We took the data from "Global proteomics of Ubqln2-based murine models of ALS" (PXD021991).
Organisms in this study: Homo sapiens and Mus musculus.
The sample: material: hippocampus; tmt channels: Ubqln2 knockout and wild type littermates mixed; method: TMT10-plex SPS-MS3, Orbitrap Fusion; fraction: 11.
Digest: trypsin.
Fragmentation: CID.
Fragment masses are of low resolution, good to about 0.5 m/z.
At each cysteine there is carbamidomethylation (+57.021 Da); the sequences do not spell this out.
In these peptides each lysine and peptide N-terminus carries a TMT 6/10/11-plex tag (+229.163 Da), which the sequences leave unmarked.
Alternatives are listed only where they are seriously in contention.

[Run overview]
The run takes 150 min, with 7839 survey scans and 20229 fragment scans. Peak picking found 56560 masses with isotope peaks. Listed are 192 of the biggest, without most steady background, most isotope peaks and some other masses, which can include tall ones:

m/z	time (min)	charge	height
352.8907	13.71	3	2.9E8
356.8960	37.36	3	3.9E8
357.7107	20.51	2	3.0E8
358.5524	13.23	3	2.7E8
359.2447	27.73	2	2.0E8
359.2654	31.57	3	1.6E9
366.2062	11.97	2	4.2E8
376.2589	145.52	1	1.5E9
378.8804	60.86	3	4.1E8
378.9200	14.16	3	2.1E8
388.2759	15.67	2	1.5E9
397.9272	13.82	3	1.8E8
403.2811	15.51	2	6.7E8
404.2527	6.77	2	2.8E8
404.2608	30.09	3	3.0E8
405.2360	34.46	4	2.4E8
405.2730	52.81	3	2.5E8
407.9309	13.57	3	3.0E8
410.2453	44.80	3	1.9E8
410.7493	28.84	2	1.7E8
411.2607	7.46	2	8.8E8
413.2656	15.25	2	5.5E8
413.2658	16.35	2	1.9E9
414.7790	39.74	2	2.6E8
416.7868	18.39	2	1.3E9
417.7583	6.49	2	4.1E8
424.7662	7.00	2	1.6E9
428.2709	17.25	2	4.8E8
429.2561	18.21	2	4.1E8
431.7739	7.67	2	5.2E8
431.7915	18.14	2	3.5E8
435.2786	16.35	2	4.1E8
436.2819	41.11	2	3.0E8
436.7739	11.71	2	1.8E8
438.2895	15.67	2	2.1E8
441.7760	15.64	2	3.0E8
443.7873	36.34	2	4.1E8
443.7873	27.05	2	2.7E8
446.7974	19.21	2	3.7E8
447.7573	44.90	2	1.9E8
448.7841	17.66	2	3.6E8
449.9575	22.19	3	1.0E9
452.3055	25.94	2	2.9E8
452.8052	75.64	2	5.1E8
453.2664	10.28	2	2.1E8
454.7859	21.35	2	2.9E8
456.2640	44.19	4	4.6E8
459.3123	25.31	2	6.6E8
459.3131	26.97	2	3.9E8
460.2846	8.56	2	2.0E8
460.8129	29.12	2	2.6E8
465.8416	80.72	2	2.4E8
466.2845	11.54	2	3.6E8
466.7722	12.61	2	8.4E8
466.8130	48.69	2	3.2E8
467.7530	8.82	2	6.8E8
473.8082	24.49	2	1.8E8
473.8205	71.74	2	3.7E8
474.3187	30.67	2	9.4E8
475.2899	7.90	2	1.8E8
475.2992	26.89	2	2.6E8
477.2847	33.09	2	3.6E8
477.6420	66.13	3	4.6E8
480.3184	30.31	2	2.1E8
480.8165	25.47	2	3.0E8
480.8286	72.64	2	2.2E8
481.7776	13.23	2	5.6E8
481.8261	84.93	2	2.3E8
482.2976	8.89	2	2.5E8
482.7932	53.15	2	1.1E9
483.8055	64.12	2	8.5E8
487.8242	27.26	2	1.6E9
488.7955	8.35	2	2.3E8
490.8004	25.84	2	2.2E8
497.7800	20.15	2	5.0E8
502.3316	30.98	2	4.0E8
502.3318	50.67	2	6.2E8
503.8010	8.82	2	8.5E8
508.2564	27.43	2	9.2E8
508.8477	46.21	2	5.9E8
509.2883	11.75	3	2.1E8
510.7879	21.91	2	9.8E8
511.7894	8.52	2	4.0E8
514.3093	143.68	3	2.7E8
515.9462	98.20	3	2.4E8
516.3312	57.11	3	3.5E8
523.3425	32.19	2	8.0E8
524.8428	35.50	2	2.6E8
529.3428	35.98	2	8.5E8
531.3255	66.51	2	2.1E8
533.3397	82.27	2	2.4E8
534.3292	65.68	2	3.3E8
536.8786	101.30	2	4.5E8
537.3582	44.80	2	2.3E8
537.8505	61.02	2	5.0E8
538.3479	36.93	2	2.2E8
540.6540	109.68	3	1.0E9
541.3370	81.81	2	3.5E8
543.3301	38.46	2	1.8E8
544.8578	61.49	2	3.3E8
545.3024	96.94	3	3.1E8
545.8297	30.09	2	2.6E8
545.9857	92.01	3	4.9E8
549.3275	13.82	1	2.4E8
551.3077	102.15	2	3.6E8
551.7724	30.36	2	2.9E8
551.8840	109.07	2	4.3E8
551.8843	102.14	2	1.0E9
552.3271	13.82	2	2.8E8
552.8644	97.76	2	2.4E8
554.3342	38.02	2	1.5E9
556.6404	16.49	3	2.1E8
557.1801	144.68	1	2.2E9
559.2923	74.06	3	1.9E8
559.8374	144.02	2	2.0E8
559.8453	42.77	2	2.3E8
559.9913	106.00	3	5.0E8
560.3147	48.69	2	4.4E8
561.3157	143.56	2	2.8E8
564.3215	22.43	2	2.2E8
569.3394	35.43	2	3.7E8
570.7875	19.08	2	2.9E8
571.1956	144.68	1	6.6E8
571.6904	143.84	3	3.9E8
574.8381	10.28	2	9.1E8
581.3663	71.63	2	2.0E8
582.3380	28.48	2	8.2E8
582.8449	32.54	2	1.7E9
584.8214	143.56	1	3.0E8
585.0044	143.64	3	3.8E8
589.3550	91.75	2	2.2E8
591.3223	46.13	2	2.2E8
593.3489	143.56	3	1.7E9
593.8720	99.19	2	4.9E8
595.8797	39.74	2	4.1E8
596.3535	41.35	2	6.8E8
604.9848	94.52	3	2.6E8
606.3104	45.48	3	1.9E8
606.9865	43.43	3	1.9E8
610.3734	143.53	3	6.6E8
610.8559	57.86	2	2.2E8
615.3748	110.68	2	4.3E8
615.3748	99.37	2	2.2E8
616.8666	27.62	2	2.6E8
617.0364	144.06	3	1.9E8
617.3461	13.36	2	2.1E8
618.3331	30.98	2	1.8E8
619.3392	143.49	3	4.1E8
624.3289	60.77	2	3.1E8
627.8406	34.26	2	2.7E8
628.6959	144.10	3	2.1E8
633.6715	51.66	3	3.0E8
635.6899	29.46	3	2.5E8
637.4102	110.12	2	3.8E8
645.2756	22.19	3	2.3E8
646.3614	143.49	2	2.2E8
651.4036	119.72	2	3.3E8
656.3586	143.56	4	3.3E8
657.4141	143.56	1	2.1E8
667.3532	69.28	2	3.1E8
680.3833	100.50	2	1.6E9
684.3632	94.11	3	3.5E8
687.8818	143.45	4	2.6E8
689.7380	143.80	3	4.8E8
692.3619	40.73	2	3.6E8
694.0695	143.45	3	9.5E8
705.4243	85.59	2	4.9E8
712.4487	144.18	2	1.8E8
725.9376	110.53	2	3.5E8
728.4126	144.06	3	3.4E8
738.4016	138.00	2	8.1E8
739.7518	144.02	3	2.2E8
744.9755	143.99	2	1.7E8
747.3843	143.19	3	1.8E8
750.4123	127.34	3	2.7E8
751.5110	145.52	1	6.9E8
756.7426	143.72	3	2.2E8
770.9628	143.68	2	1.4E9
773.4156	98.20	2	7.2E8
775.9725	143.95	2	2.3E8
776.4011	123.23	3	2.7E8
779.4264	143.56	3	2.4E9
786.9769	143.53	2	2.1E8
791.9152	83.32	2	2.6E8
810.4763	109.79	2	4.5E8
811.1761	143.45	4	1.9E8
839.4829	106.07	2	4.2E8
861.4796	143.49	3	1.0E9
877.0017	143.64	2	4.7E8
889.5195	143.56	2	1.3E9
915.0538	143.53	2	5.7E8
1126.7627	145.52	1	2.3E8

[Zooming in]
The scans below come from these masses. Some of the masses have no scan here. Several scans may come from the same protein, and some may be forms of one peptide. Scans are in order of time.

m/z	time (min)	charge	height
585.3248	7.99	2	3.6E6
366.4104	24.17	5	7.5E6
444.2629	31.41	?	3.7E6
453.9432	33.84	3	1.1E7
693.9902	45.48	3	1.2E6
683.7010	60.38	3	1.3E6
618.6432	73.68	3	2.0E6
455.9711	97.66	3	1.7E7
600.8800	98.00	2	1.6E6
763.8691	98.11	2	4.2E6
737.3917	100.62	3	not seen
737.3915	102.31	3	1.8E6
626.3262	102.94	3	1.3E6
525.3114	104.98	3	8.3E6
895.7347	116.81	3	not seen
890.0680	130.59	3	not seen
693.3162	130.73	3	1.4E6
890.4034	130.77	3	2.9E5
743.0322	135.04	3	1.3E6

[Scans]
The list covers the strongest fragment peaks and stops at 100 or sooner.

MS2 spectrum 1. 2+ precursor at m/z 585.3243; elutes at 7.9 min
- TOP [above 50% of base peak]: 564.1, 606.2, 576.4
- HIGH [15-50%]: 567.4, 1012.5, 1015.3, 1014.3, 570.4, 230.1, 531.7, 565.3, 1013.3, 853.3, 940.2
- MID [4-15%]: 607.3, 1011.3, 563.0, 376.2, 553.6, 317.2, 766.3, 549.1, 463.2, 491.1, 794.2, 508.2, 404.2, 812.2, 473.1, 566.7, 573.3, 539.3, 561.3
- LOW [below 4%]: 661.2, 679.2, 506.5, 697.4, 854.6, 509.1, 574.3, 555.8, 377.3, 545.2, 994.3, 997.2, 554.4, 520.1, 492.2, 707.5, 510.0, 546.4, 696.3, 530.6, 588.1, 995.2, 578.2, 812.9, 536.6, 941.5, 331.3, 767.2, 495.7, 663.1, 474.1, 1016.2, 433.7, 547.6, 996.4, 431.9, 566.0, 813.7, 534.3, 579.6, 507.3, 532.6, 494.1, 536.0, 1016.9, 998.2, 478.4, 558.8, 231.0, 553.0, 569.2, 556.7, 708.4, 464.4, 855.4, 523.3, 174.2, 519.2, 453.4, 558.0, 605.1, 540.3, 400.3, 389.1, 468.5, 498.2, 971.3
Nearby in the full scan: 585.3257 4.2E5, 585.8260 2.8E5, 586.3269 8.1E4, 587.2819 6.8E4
Potential peptides:
1. SSSDTSK (near certain, 99%)
Protein: Synaptotagmin-17 (Syt17, Q920M7)
Peak labels: 317.2 is b1; 376.2 is y1 or a2; 404.2 is b2; 473.1 is b3-H2O; 564.1 is y3; 565.3 is y3 isotope; 576.4 is parent-H2O++; 578.2 is a4; 588.1 is b4-H2O; 606.2 is b4; 607.3 is b4 isotope; 661.2 is y4-H2O; 766.3 is y5; 767.2 is y5 isotope; 794.2 is b6; 853.3 is y6

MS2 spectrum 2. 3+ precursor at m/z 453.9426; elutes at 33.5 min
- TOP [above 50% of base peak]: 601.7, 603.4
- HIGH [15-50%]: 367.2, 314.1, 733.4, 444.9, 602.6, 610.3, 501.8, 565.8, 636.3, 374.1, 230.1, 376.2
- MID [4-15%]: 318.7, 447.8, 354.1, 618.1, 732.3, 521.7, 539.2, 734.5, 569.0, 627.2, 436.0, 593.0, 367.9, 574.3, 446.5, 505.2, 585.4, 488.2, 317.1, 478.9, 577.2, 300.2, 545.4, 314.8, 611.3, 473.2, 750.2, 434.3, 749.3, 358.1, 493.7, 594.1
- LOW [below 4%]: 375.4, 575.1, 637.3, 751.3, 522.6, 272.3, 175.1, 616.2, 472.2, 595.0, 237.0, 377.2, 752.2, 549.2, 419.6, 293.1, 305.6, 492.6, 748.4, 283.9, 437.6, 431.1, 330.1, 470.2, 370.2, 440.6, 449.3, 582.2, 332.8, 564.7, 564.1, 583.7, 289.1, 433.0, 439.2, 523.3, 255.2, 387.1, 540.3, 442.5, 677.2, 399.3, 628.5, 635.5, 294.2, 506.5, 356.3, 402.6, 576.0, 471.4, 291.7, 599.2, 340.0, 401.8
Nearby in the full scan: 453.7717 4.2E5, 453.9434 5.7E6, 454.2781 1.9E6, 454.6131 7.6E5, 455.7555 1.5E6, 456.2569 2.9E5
Potential peptides:
1. SGPRPPYK (near certain, 99%)
Protein: Brain-enriched guanylate kinase-associated protein (Begain, Q68EF6)
Peak labels: 314.1 is b4++; 317.1 is b1; 318.7 is y3++; 354.1 is b5-NH3++ or b5-H2O++; 367.2 is y4++; 374.1 is b2; 376.2 is y1; 377.2 is y1 isotope; 539.2 is y2; 540.3 is y2 isotope; 610.3 is b4-NH3; 611.3 is b4-NH3 isotope; 627.2 is b4; 636.3 is y3; 637.3 is y3 isotope; 733.4 is y4; 734.5 is y4 isotope

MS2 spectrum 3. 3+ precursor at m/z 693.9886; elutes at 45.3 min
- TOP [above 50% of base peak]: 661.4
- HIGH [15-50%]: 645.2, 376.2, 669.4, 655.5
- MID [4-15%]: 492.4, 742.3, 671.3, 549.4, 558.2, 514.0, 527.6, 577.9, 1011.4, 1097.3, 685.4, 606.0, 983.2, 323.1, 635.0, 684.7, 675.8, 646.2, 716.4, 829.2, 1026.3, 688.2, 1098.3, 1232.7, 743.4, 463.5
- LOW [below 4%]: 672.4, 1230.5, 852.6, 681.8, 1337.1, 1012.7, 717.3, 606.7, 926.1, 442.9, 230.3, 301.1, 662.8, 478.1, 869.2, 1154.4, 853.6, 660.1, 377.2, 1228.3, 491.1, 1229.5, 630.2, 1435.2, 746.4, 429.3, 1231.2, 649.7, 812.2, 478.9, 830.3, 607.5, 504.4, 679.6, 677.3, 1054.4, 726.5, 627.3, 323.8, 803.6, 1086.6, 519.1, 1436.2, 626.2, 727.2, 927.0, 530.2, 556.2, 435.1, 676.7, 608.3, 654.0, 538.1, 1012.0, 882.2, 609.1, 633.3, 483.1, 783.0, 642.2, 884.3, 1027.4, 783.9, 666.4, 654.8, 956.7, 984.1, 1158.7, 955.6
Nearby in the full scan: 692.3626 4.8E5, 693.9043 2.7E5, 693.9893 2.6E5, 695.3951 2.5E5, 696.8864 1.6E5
Potential peptides:
1. YYGGGGGGGAAGGGS[+79.9663]PGDK (near certain, 99%)
Protein: Brain-enriched guanylate kinase-associated protein (Begain, Q68EF6)
Peak labels: 323.1 is y4++; 376.2 is y1; 377.2 is y1 isotope; 463.5 is y7++; 478.1 is b9++; 491.1 is y2; 492.4 is y8++; 514.0 is b10++ or y10-H3PO4++; 527.6 is y9++; 549.4 is b11++; 577.9 is b12++; 645.2 is y4; 646.2 is y4 isotope; 661.4 is parent-H3PO4+++; 669.4 is b15-H3PO4++; 685.4 is y16-H3PO4++; 852.6 is b18++; 869.2 is y6; 926.1 is y7; 927.0 is y7 isotope; 983.2 is y8; 984.1 is y8 isotope; 1026.3 is b10; 1097.3 is b11; 1098.3 is b11 isotope; 1154.4 is b12

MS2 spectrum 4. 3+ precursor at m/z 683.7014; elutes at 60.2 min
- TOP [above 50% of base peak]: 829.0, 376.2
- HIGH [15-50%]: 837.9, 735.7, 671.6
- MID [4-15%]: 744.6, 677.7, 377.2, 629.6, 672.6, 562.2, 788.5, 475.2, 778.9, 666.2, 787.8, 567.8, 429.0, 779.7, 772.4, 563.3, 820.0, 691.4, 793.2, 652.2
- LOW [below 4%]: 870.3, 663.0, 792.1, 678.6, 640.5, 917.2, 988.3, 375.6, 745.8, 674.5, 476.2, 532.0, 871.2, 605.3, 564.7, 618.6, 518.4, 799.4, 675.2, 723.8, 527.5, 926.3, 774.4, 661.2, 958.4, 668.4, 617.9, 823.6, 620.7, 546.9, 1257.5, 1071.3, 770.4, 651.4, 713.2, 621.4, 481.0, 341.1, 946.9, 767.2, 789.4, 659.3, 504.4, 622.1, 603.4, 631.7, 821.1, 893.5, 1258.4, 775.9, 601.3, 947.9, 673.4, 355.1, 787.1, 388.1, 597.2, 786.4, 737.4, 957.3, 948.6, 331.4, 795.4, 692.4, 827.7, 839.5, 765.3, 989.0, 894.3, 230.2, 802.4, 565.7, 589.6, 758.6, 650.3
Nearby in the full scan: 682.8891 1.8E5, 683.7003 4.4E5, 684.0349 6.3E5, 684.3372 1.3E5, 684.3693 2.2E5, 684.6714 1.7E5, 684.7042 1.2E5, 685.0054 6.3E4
Potential peptides:
1. AASSPNLSNGETESVK (near certain, 99%)
Protein: Mitogen-activated protein kinase kinase kinase kinase 4 (Map4k4, P97820)
Peak labels: 376.2 is y1; 377.2 is y1 isotope; 475.2 is y2; 476.2 is y2 isotope; 562.2 is y3; 564.7 is b10++; 629.6 is b11++; 677.7 is parent-H2O+++; 691.4 is y4; 692.4 is y4 isotope; 735.7 is b13-H2O++ or b13-NH3++; 744.6 is b13++; 774.4 is y5-H2O; 837.9 is b15++; 870.3 is b7

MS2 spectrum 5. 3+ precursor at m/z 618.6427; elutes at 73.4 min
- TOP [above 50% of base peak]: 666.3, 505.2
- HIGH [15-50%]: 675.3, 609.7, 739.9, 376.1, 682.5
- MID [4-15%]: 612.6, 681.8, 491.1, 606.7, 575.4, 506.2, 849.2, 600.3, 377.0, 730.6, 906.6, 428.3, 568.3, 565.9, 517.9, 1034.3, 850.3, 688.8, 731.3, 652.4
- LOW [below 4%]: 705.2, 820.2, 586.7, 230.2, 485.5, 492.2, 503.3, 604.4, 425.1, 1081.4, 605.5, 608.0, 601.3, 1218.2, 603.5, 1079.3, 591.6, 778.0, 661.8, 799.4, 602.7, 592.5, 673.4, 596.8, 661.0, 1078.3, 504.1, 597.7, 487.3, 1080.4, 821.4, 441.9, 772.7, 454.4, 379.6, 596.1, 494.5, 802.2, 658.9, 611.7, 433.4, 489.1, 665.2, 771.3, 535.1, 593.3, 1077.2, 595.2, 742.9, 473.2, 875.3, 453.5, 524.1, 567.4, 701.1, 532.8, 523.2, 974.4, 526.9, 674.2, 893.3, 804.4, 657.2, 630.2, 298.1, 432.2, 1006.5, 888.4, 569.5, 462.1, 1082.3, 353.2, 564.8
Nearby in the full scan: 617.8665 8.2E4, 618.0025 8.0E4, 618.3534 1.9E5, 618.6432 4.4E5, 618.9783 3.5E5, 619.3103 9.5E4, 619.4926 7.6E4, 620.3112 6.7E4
Potential peptides:
1. LDCCAGQDSLEK (near certain, 99%)
Protein: Secernin-1 (Scrn1, Q9CZC8)
Peak labels: 376.1 is y1; 377.0 is y1 isotope; 487.3 is y2-H2O; 503.3 is y7++; 505.2 is y2; 506.2 is y2 isotope; 575.4 is b8++; 609.7 is b9-H2O++ or y9-H2O++; 612.6 is parent-H2O+++; 666.3 is b10-H2O++; 675.3 is b10++; 705.2 is y4; 739.9 is b11++; 820.2 is y5; 821.4 is y5 isotope; 849.2 is b5; 850.3 is b5 isotope; 1034.3 is b7

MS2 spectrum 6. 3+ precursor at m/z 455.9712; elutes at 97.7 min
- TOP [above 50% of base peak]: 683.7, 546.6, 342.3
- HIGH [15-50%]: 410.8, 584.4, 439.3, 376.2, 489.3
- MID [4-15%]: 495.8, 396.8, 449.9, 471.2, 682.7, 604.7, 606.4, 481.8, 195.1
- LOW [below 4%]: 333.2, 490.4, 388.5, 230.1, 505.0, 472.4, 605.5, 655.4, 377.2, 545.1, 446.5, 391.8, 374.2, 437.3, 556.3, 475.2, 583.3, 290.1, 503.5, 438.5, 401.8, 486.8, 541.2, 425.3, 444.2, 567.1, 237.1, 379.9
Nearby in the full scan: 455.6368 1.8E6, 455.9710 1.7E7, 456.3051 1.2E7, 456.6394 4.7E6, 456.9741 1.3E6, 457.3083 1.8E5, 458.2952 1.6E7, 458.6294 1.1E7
Potential peptides:
1. IQLVHGLK (near certain, 99%)
Protein: Synaptotagmin-17 (Syt17, Q920M7)
Peak labels: 342.3 is y4++ or b4++; 376.2 is y1; 377.2 is y1 isotope; 391.8 is y5++; 410.8 is b5++; 439.3 is b6++; 449.9 is parent-H2O+++; 471.2 is b2; 489.3 is y2; 490.4 is y2 isotope; 495.8 is b7++; 546.6 is y3; 584.4 is b3; 683.7 is b4 or y4

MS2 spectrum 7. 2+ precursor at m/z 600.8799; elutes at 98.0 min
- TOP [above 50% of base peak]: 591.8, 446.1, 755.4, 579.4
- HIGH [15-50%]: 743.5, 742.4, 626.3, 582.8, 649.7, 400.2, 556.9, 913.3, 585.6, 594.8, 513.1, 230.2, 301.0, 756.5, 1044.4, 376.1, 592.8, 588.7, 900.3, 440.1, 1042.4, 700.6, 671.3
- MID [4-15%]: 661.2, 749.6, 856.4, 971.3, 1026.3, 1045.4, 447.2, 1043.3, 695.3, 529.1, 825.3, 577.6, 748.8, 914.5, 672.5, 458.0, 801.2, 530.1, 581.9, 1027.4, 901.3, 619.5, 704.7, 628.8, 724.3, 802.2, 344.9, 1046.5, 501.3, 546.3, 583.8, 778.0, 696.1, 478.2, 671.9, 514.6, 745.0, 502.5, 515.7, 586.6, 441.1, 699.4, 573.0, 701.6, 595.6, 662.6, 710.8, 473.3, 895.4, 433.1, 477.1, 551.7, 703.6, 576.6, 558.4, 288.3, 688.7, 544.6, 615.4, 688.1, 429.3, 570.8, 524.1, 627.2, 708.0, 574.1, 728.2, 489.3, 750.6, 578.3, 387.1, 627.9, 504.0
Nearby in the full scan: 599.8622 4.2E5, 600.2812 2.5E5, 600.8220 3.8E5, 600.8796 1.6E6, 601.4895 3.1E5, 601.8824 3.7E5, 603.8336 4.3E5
Potential peptides:
1. AVILETGLR (near certain, 99%)
Protein: Glucocorticoid modulatory element-binding protein 1 (Gmeb1, Q9JL60)
Peak labels: 301.0 is b1; 344.9 is y3; 400.2 is b2; 446.1 is y4; 447.2 is y4 isotope; 513.1 is b3; 591.8 is parent-H2O++; 626.3 is b4; 627.2 is b4 isotope; 755.4 is b5; 756.5 is b5 isotope; 801.2 is y7; 856.4 is b6; 895.4 is b7-H2O; 900.3 is y8; 901.3 is y8 isotope; 913.3 is b7; 914.5 is b7 isotope

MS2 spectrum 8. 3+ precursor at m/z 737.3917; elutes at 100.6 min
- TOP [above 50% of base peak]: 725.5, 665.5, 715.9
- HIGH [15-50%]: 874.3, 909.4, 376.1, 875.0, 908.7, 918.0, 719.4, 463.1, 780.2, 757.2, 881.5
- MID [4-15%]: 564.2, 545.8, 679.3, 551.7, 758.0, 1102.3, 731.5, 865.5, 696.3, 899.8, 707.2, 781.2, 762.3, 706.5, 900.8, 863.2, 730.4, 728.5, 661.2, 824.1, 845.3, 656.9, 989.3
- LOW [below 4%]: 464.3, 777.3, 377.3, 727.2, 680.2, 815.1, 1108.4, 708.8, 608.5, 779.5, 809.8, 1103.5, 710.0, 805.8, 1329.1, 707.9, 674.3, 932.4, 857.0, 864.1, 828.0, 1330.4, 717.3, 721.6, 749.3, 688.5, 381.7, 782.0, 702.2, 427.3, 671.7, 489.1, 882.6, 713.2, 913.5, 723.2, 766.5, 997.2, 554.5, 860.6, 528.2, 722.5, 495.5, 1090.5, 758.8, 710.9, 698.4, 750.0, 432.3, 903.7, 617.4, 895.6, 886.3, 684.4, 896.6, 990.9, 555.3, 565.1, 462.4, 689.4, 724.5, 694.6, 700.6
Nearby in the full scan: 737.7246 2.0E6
Potential peptides:
1. N[+0.9840]NSAIDSGINLTTDTSK (toss-up, 50%)
2. NN[+0.9840]SAIDSGINLTTDTSK (toss-up, 45%)
Same sequence; the site is what is uncertain.
Protein: Plasma membrane calcium-transporting ATPase 2 (Atp2b2, Q9R0K7)
Peak labels under the best match: 376.1 is y1; 377.3 is y1 isotope; 463.1 is y2; 464.3 is y2 isotope; 528.2 is b3-H2O; 545.8 is y8-H2O++; 551.7 is b9++; 564.2 is y3; 565.1 is y3 isotope; 661.2 is y4-H2O; 665.5 is b11++; 679.3 is y4; 680.2 is y4 isotope; 715.9 is b12++; 731.5 is parent-H2O+++; 757.2 is b13-H2O++; 762.3 is y5-H2O; 780.2 is y5; 781.2 is y5 isotope; 845.3 is b6; 874.3 is b15++; 881.5 is y6; 882.6 is y6 isotope; 908.7 is b16-H2O++; 918.0 is b16++; 932.4 is b7; 989.3 is b8; 1102.3 is b9; 1103.5 is b9 isotope; 1108.4 is y8

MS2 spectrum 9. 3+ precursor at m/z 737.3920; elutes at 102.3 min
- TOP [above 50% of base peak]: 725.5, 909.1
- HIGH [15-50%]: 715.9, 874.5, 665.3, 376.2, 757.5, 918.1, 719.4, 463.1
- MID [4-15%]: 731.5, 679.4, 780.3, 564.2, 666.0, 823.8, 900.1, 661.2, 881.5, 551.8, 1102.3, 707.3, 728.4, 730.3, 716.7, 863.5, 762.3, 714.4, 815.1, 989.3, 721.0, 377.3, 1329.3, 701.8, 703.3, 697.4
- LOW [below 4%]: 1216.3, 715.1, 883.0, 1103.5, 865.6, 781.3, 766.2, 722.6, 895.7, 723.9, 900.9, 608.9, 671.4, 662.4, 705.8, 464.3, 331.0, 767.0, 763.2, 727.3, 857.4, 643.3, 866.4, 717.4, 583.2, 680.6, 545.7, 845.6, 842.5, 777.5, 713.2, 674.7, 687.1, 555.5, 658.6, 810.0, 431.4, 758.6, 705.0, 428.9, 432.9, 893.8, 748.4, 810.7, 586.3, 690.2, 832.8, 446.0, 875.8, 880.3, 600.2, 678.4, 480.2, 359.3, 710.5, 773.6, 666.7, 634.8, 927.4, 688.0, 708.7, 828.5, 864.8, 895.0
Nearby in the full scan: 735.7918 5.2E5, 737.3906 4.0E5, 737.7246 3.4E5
Potential peptides:
1. N[+0.9840]NSAIDSGINLTTDTSK (toss-up, 50%)
2. NN[+0.9840]SAIDSGINLTTDTSK (toss-up, 45%)
Same sequence; the site is what is uncertain.
Protein: Plasma membrane calcium-transporting ATPase 2 (Atp2b2, Q9R0K7)
Peak labels under the best match: 376.2 is y1; 377.3 is y1 isotope; 463.1 is y2; 464.3 is y2 isotope; 551.8 is b9++; 564.2 is y3; 661.2 is y4-H2O; 662.4 is y4-H2O isotope; 665.3 is b11++; 679.4 is y4; 680.6 is y4 isotope; 715.9 is b12++; 730.3 is b5; 731.5 is parent-H2O+++; 757.5 is b13-H2O++; 762.3 is y5-H2O; 763.2 is y5-H2O isotope; 780.3 is y5; 781.3 is y5 isotope; 823.8 is b14++; 874.5 is b15++; 881.5 is y6; 909.1 is b16-H2O++; 918.1 is b16++; 989.3 is b8; 1102.3 is b9; 1103.5 is b9 isotope

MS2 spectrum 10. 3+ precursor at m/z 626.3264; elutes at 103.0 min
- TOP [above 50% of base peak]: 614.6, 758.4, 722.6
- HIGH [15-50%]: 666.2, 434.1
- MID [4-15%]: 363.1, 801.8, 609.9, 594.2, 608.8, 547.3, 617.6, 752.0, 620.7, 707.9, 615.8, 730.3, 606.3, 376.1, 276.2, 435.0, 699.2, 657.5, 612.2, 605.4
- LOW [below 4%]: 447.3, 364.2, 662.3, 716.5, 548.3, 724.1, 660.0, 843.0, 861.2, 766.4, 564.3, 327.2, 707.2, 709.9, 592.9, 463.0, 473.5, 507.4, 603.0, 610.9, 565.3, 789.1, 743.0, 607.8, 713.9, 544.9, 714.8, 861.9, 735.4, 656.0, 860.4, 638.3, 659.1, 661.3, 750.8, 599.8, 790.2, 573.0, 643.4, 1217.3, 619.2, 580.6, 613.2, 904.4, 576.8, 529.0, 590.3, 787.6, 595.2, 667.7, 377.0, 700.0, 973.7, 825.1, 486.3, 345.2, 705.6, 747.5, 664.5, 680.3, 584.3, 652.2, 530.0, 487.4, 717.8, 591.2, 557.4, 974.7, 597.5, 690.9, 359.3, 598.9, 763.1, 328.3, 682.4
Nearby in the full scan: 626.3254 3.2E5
Potential peptides:
1. QQMLDQDELLASTR (very likely, 90%)
Protein: Kinesin heavy chain isoform 5C (Kif5c, P28738)
Peak labels: 276.2 is y2; 363.1 is y3; 364.2 is y3 isotope; 434.1 is y4; 435.0 is y4 isotope; 544.9 is b7++; 547.3 is y5; 548.3 is y5 isotope; 666.2 is b9++; 722.6 is b10++; 730.3 is b4; 801.8 is b12++

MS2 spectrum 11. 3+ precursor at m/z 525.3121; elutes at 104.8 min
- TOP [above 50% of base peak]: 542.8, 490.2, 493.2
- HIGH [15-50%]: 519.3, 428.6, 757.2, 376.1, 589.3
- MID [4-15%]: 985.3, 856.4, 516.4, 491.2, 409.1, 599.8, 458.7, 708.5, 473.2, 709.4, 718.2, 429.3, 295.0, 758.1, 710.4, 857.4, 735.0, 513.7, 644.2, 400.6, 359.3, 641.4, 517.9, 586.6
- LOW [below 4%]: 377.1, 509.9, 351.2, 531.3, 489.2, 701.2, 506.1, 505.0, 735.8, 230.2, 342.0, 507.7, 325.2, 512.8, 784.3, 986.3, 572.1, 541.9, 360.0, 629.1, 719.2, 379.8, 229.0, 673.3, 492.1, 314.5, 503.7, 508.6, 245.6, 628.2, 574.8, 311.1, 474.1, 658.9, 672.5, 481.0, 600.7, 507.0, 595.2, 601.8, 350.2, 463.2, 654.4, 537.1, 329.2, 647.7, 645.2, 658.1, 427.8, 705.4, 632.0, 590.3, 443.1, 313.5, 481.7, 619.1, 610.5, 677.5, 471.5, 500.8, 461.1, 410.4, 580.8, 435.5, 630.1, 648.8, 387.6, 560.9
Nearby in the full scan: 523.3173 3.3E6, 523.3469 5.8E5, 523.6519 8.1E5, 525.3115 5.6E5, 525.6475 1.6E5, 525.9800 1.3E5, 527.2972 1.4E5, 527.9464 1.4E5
Potential peptides:
1. EGDLIVEVNK (near certain, 99%)
Protein: Membrane-associated guanylate kinase, WW and PDZ domain-containing protein 1 (Magi1, Q6RHR9)
Peak labels: 376.1 is y1; 377.1 is y1 isotope; 409.1 is y5++; 428.6 is b6++; 473.2 is y2-NH3; 474.1 is y2-NH3 isotope; 490.2 is y2; 491.2 is y2 isotope; 493.2 is b7++; 519.3 is parent-H2O+++; 542.8 is b8++; 589.3 is y3; 590.3 is y3 isotope; 599.8 is b9++; 644.2 is b4; 645.2 is b4 isotope; 701.2 is y4-NH3; 718.2 is y4; 719.2 is y4 isotope; 757.2 is b5; 758.1 is b5 isotope; 856.4 is b6; 857.4 is b6 isotope; 985.3 is b7; 986.3 is b7 isotope

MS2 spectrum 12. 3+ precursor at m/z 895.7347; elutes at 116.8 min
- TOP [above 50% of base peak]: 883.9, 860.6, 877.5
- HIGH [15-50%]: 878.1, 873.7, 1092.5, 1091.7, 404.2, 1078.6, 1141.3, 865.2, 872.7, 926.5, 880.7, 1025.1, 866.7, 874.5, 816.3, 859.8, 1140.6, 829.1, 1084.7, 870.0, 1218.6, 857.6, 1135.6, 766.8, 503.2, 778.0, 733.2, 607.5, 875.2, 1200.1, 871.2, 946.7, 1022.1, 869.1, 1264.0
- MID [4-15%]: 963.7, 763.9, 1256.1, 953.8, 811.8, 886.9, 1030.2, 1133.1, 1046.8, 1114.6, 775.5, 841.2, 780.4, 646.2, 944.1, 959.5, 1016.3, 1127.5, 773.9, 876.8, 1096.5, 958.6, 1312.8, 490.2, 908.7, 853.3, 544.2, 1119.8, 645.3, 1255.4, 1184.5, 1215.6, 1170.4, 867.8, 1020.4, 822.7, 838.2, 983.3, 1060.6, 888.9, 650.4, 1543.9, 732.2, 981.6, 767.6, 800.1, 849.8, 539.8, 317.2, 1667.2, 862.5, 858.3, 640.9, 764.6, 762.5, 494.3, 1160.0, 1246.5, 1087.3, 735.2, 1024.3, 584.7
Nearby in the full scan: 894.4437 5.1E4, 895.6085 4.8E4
Potential peptides:
1. TYMSENAMGSTM[+15.9949]VEEQFVGGDR as its M+1 isotope (likely, 70%)
2. TYMSENAM[+15.9949]GSTMVEEQFVGGDR as its M+1 isotope (long shot, 15%)
3. TYM[+15.9949]SENAMGSTMVEEQFVGGDR as its M+1 isotope (long shot, 5%)
Same sequence; the site is what is uncertain.
Protein: GPI-anchor transamidase component GPAA1 (Gpaa1, Q9WTK3)
Peak labels under the best match: 404.2 is y4; 494.3 is b2; 503.2 is y5; 650.4 is y6; 764.6 is y14++; 775.5 is b12++; 865.2 is y16++; 880.7 is b14-H2O++; 1091.7 is b17++; 1135.6 is y10; 1141.3 is b18++; 1246.5 is b21-H2O++; 1255.4 is b21++

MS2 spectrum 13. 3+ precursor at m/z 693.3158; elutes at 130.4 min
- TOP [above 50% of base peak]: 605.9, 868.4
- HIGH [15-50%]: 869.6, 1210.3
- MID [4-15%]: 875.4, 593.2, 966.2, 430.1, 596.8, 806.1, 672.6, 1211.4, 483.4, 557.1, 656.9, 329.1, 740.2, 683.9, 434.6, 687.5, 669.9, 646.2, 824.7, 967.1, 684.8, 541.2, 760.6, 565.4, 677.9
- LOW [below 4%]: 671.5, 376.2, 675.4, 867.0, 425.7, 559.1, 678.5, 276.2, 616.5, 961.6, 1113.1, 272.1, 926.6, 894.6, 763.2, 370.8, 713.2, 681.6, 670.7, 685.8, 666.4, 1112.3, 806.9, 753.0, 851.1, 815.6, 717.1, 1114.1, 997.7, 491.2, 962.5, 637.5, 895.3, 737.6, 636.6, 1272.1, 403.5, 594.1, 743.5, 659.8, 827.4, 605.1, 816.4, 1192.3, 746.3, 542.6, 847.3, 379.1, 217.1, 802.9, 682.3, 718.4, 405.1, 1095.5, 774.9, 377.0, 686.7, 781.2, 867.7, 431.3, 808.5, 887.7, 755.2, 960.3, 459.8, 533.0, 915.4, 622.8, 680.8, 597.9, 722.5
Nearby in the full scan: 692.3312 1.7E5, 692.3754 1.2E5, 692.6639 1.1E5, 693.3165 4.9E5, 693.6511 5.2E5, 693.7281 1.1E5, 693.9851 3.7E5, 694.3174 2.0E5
Potential peptides:
1. FTDFQPFCCSETGPR (near certain, 99%)
Protein: Serine/threonine-protein phosphatase 6 regulatory subunit 2 (Ppp6r2, Q8R3Q2)
Peak labels: 272.1 is y2; 329.1 is y3; 430.1 is y4; 431.3 is y4 isotope; 483.4 is b6++ or y8++; 541.2 is y5-H2O; 557.1 is y9++ or b7++; 559.1 is y5; 593.2 is b3; 594.1 is b3 isotope; 596.8 is y10-H2O++; 605.9 is y10++; 646.2 is y6; 740.2 is b4; 806.1 is y7; 824.7 is b11++; 868.4 is b5; 875.4 is b12++; 966.2 is y8; 967.1 is y8 isotope; 1112.3 is b7; 1210.3 is y10; 1211.4 is y10 isotope

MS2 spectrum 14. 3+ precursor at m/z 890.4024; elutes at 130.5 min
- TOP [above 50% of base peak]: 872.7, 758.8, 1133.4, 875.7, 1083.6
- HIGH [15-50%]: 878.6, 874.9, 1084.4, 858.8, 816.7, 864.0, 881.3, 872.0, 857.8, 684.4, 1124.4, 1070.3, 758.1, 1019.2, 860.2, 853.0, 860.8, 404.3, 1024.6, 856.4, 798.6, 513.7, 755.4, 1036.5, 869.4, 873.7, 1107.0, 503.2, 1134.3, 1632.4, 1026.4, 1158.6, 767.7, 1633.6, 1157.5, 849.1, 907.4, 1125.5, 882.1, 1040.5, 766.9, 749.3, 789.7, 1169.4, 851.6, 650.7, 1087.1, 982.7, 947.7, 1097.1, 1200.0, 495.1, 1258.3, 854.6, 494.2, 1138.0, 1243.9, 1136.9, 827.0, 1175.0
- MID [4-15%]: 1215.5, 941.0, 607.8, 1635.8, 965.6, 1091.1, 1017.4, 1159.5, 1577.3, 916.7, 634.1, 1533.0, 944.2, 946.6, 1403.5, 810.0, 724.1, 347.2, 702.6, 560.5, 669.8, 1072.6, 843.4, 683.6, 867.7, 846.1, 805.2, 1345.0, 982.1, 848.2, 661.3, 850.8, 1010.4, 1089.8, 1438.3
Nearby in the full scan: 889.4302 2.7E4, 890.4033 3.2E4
Potential peptides:
1. TYMSENAMGSTMVEEQFVGGDR as its M+1 isotope (very likely, 90%)
Protein: GPI-anchor transamidase component GPAA1 (Gpaa1, Q9WTK3)
Peak labels: 347.2 is y3; 404.3 is y4; 494.2 is b2; 503.2 is y5; 634.1 is y11++; 684.4 is y12++; 816.7 is b13++; 857.8 is y16++; 872.7 is b14-H2O++; 881.3 is b14++; 907.4 is y8; 1026.4 is b7; 1036.5 is y9; 1083.6 is b17++; 1133.4 is b18++; 1157.5 is b8; 1169.4 is y21++

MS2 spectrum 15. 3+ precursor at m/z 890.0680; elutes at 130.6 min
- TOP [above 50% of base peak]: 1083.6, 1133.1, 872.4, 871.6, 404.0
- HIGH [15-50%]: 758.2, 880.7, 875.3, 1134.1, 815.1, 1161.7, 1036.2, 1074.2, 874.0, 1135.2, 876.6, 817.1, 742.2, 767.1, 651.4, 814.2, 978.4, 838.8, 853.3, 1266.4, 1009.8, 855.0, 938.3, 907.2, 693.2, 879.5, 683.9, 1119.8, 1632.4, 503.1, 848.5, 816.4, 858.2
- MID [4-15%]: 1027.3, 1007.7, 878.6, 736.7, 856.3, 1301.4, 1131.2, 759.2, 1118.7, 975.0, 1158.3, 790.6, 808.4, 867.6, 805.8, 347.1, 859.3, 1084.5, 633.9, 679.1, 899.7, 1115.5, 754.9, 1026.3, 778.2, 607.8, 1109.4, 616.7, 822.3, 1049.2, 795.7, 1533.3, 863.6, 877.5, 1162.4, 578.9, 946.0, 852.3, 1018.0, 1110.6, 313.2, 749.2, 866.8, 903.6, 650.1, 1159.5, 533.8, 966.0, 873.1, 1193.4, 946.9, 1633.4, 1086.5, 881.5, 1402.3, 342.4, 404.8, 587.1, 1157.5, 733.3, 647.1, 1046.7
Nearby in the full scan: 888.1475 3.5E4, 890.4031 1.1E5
Potential peptides:
1. TYMSENAMGSTMVEEQFVGGDR (near certain, 99%)
Protein: GPI-anchor transamidase component GPAA1 (Gpaa1, Q9WTK3)
Peak labels: 347.1 is y3; 404.0 is y4; 404.8 is y4 isotope; 503.1 is y5; 633.9 is y11++; 650.1 is y6; 758.2 is b12-H2O++; 767.1 is b12++; 778.2 is y7; 872.4 is b14-H2O++; 907.2 is y8; 946.0 is b15++; 1009.8 is b16++; 1026.3 is b7; 1036.2 is y9; 1083.6 is b17++; 1133.1 is b18++; 1157.5 is b8; 1266.4 is y11; 1301.4 is b10; 1402.3 is b11

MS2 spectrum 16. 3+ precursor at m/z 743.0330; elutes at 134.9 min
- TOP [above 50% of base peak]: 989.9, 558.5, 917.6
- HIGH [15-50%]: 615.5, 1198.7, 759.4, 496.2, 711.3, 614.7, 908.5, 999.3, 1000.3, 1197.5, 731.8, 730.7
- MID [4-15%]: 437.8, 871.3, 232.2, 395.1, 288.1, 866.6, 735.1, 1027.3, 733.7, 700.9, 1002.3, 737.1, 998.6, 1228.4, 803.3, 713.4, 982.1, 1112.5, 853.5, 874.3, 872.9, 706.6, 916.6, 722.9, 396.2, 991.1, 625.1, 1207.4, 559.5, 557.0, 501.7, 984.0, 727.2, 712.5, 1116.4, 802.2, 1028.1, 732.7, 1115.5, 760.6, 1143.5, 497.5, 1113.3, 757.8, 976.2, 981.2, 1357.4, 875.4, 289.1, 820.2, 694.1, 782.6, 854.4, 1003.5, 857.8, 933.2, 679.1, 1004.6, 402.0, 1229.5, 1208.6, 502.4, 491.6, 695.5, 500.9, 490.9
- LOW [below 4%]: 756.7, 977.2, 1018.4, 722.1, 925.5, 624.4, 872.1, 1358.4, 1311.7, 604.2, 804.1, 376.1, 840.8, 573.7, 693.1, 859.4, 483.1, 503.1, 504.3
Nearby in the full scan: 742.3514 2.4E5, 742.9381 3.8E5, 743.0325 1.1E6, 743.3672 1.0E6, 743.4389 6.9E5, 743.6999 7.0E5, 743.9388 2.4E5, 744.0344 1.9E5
Potential peptides:
1. DCNLAAQLLQCSQTYGR (near certain, 99%)
Protein: Brain-enriched guanylate kinase-associated protein (Begain, Q68EF6)
Peak labels: 232.2 is y2; 395.1 is y3; 437.8 is b6++; 496.2 is y4; 558.5 is b8++; 614.7 is b9++; 624.4 is y5; 711.3 is y6; 712.5 is y6 isotope; 737.1 is parent-H2O+++; 759.4 is b11++; 803.3 is b5; 804.1 is b5 isotope; 866.6 is b13++; 871.3 is y7; 874.3 is b6; 875.4 is b6 isotope; 989.9 is b15-H2O++ or b15-NH3++; 998.6 is b15++; 999.3 is y8; 1002.3 is b7; 1003.5 is b7 isotope; 1027.3 is b16++; 1112.5 is y9; 1113.3 is y9 isotope; 1115.5 is b8

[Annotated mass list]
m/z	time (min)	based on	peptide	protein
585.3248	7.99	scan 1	SSSDTSK	Syt17
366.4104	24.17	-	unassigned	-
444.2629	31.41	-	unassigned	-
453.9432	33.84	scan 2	SGPRPPYK	Begain
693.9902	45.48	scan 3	YYGGGGGGGAAGGGS[+79.9663]PGDK	Begain
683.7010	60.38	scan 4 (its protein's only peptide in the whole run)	AASSPNLSNGETESVK	Map4k4 (rests on one peptide)
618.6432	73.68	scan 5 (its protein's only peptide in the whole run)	LDCCAGQDSLEK	Scrn1 (rests on one peptide)
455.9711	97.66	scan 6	IQLVHGLK	Syt17
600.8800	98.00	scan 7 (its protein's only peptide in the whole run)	AVILETGLR	Gmeb1 (rests on one peptide)
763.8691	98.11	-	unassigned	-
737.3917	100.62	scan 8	N[+0.9840]NSAIDSGINLTTDTSK (site uncertain)	Atp2b2
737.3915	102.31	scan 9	N[+0.9840]NSAIDSGINLTTDTSK (site uncertain)	Atp2b2
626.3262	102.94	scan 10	QQMLDQDELLASTR	Kif5c
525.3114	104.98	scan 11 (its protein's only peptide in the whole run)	EGDLIVEVNK	Magi1 (rests on one peptide)
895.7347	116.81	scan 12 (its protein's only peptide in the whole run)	TYMSENAMGSTM[+15.9949]VEEQFVGGDR as its M+1 isotope (site uncertain)	Gpaa1 (rests on one peptide)
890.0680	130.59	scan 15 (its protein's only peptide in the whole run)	TYMSENAMGSTMVEEQFVGGDR	Gpaa1 (rests on one peptide)
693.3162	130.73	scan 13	FTDFQPFCCSETGPR	Ppp6r2
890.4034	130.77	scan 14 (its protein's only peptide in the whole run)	TYMSENAMGSTMVEEQFVGGDR as its M+1 isotope	Gpaa1 (rests on one peptide)
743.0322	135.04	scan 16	DCNLAAQLLQCSQTYGR	Begain

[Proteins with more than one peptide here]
- Scans 1 and 6: 2 peptides of Synaptotagmin-17 (Syt17, Q920M7). These scans cover residues 90-96 and 359-366 of its 470 residues.
- Scans 2, 3 and 16: 3 peptides of Brain-enriched guanylate kinase-associated protein (Begain, Q68EF6). These scans cover residues 123-139, 216-223 and 449-467 of its 600 residues.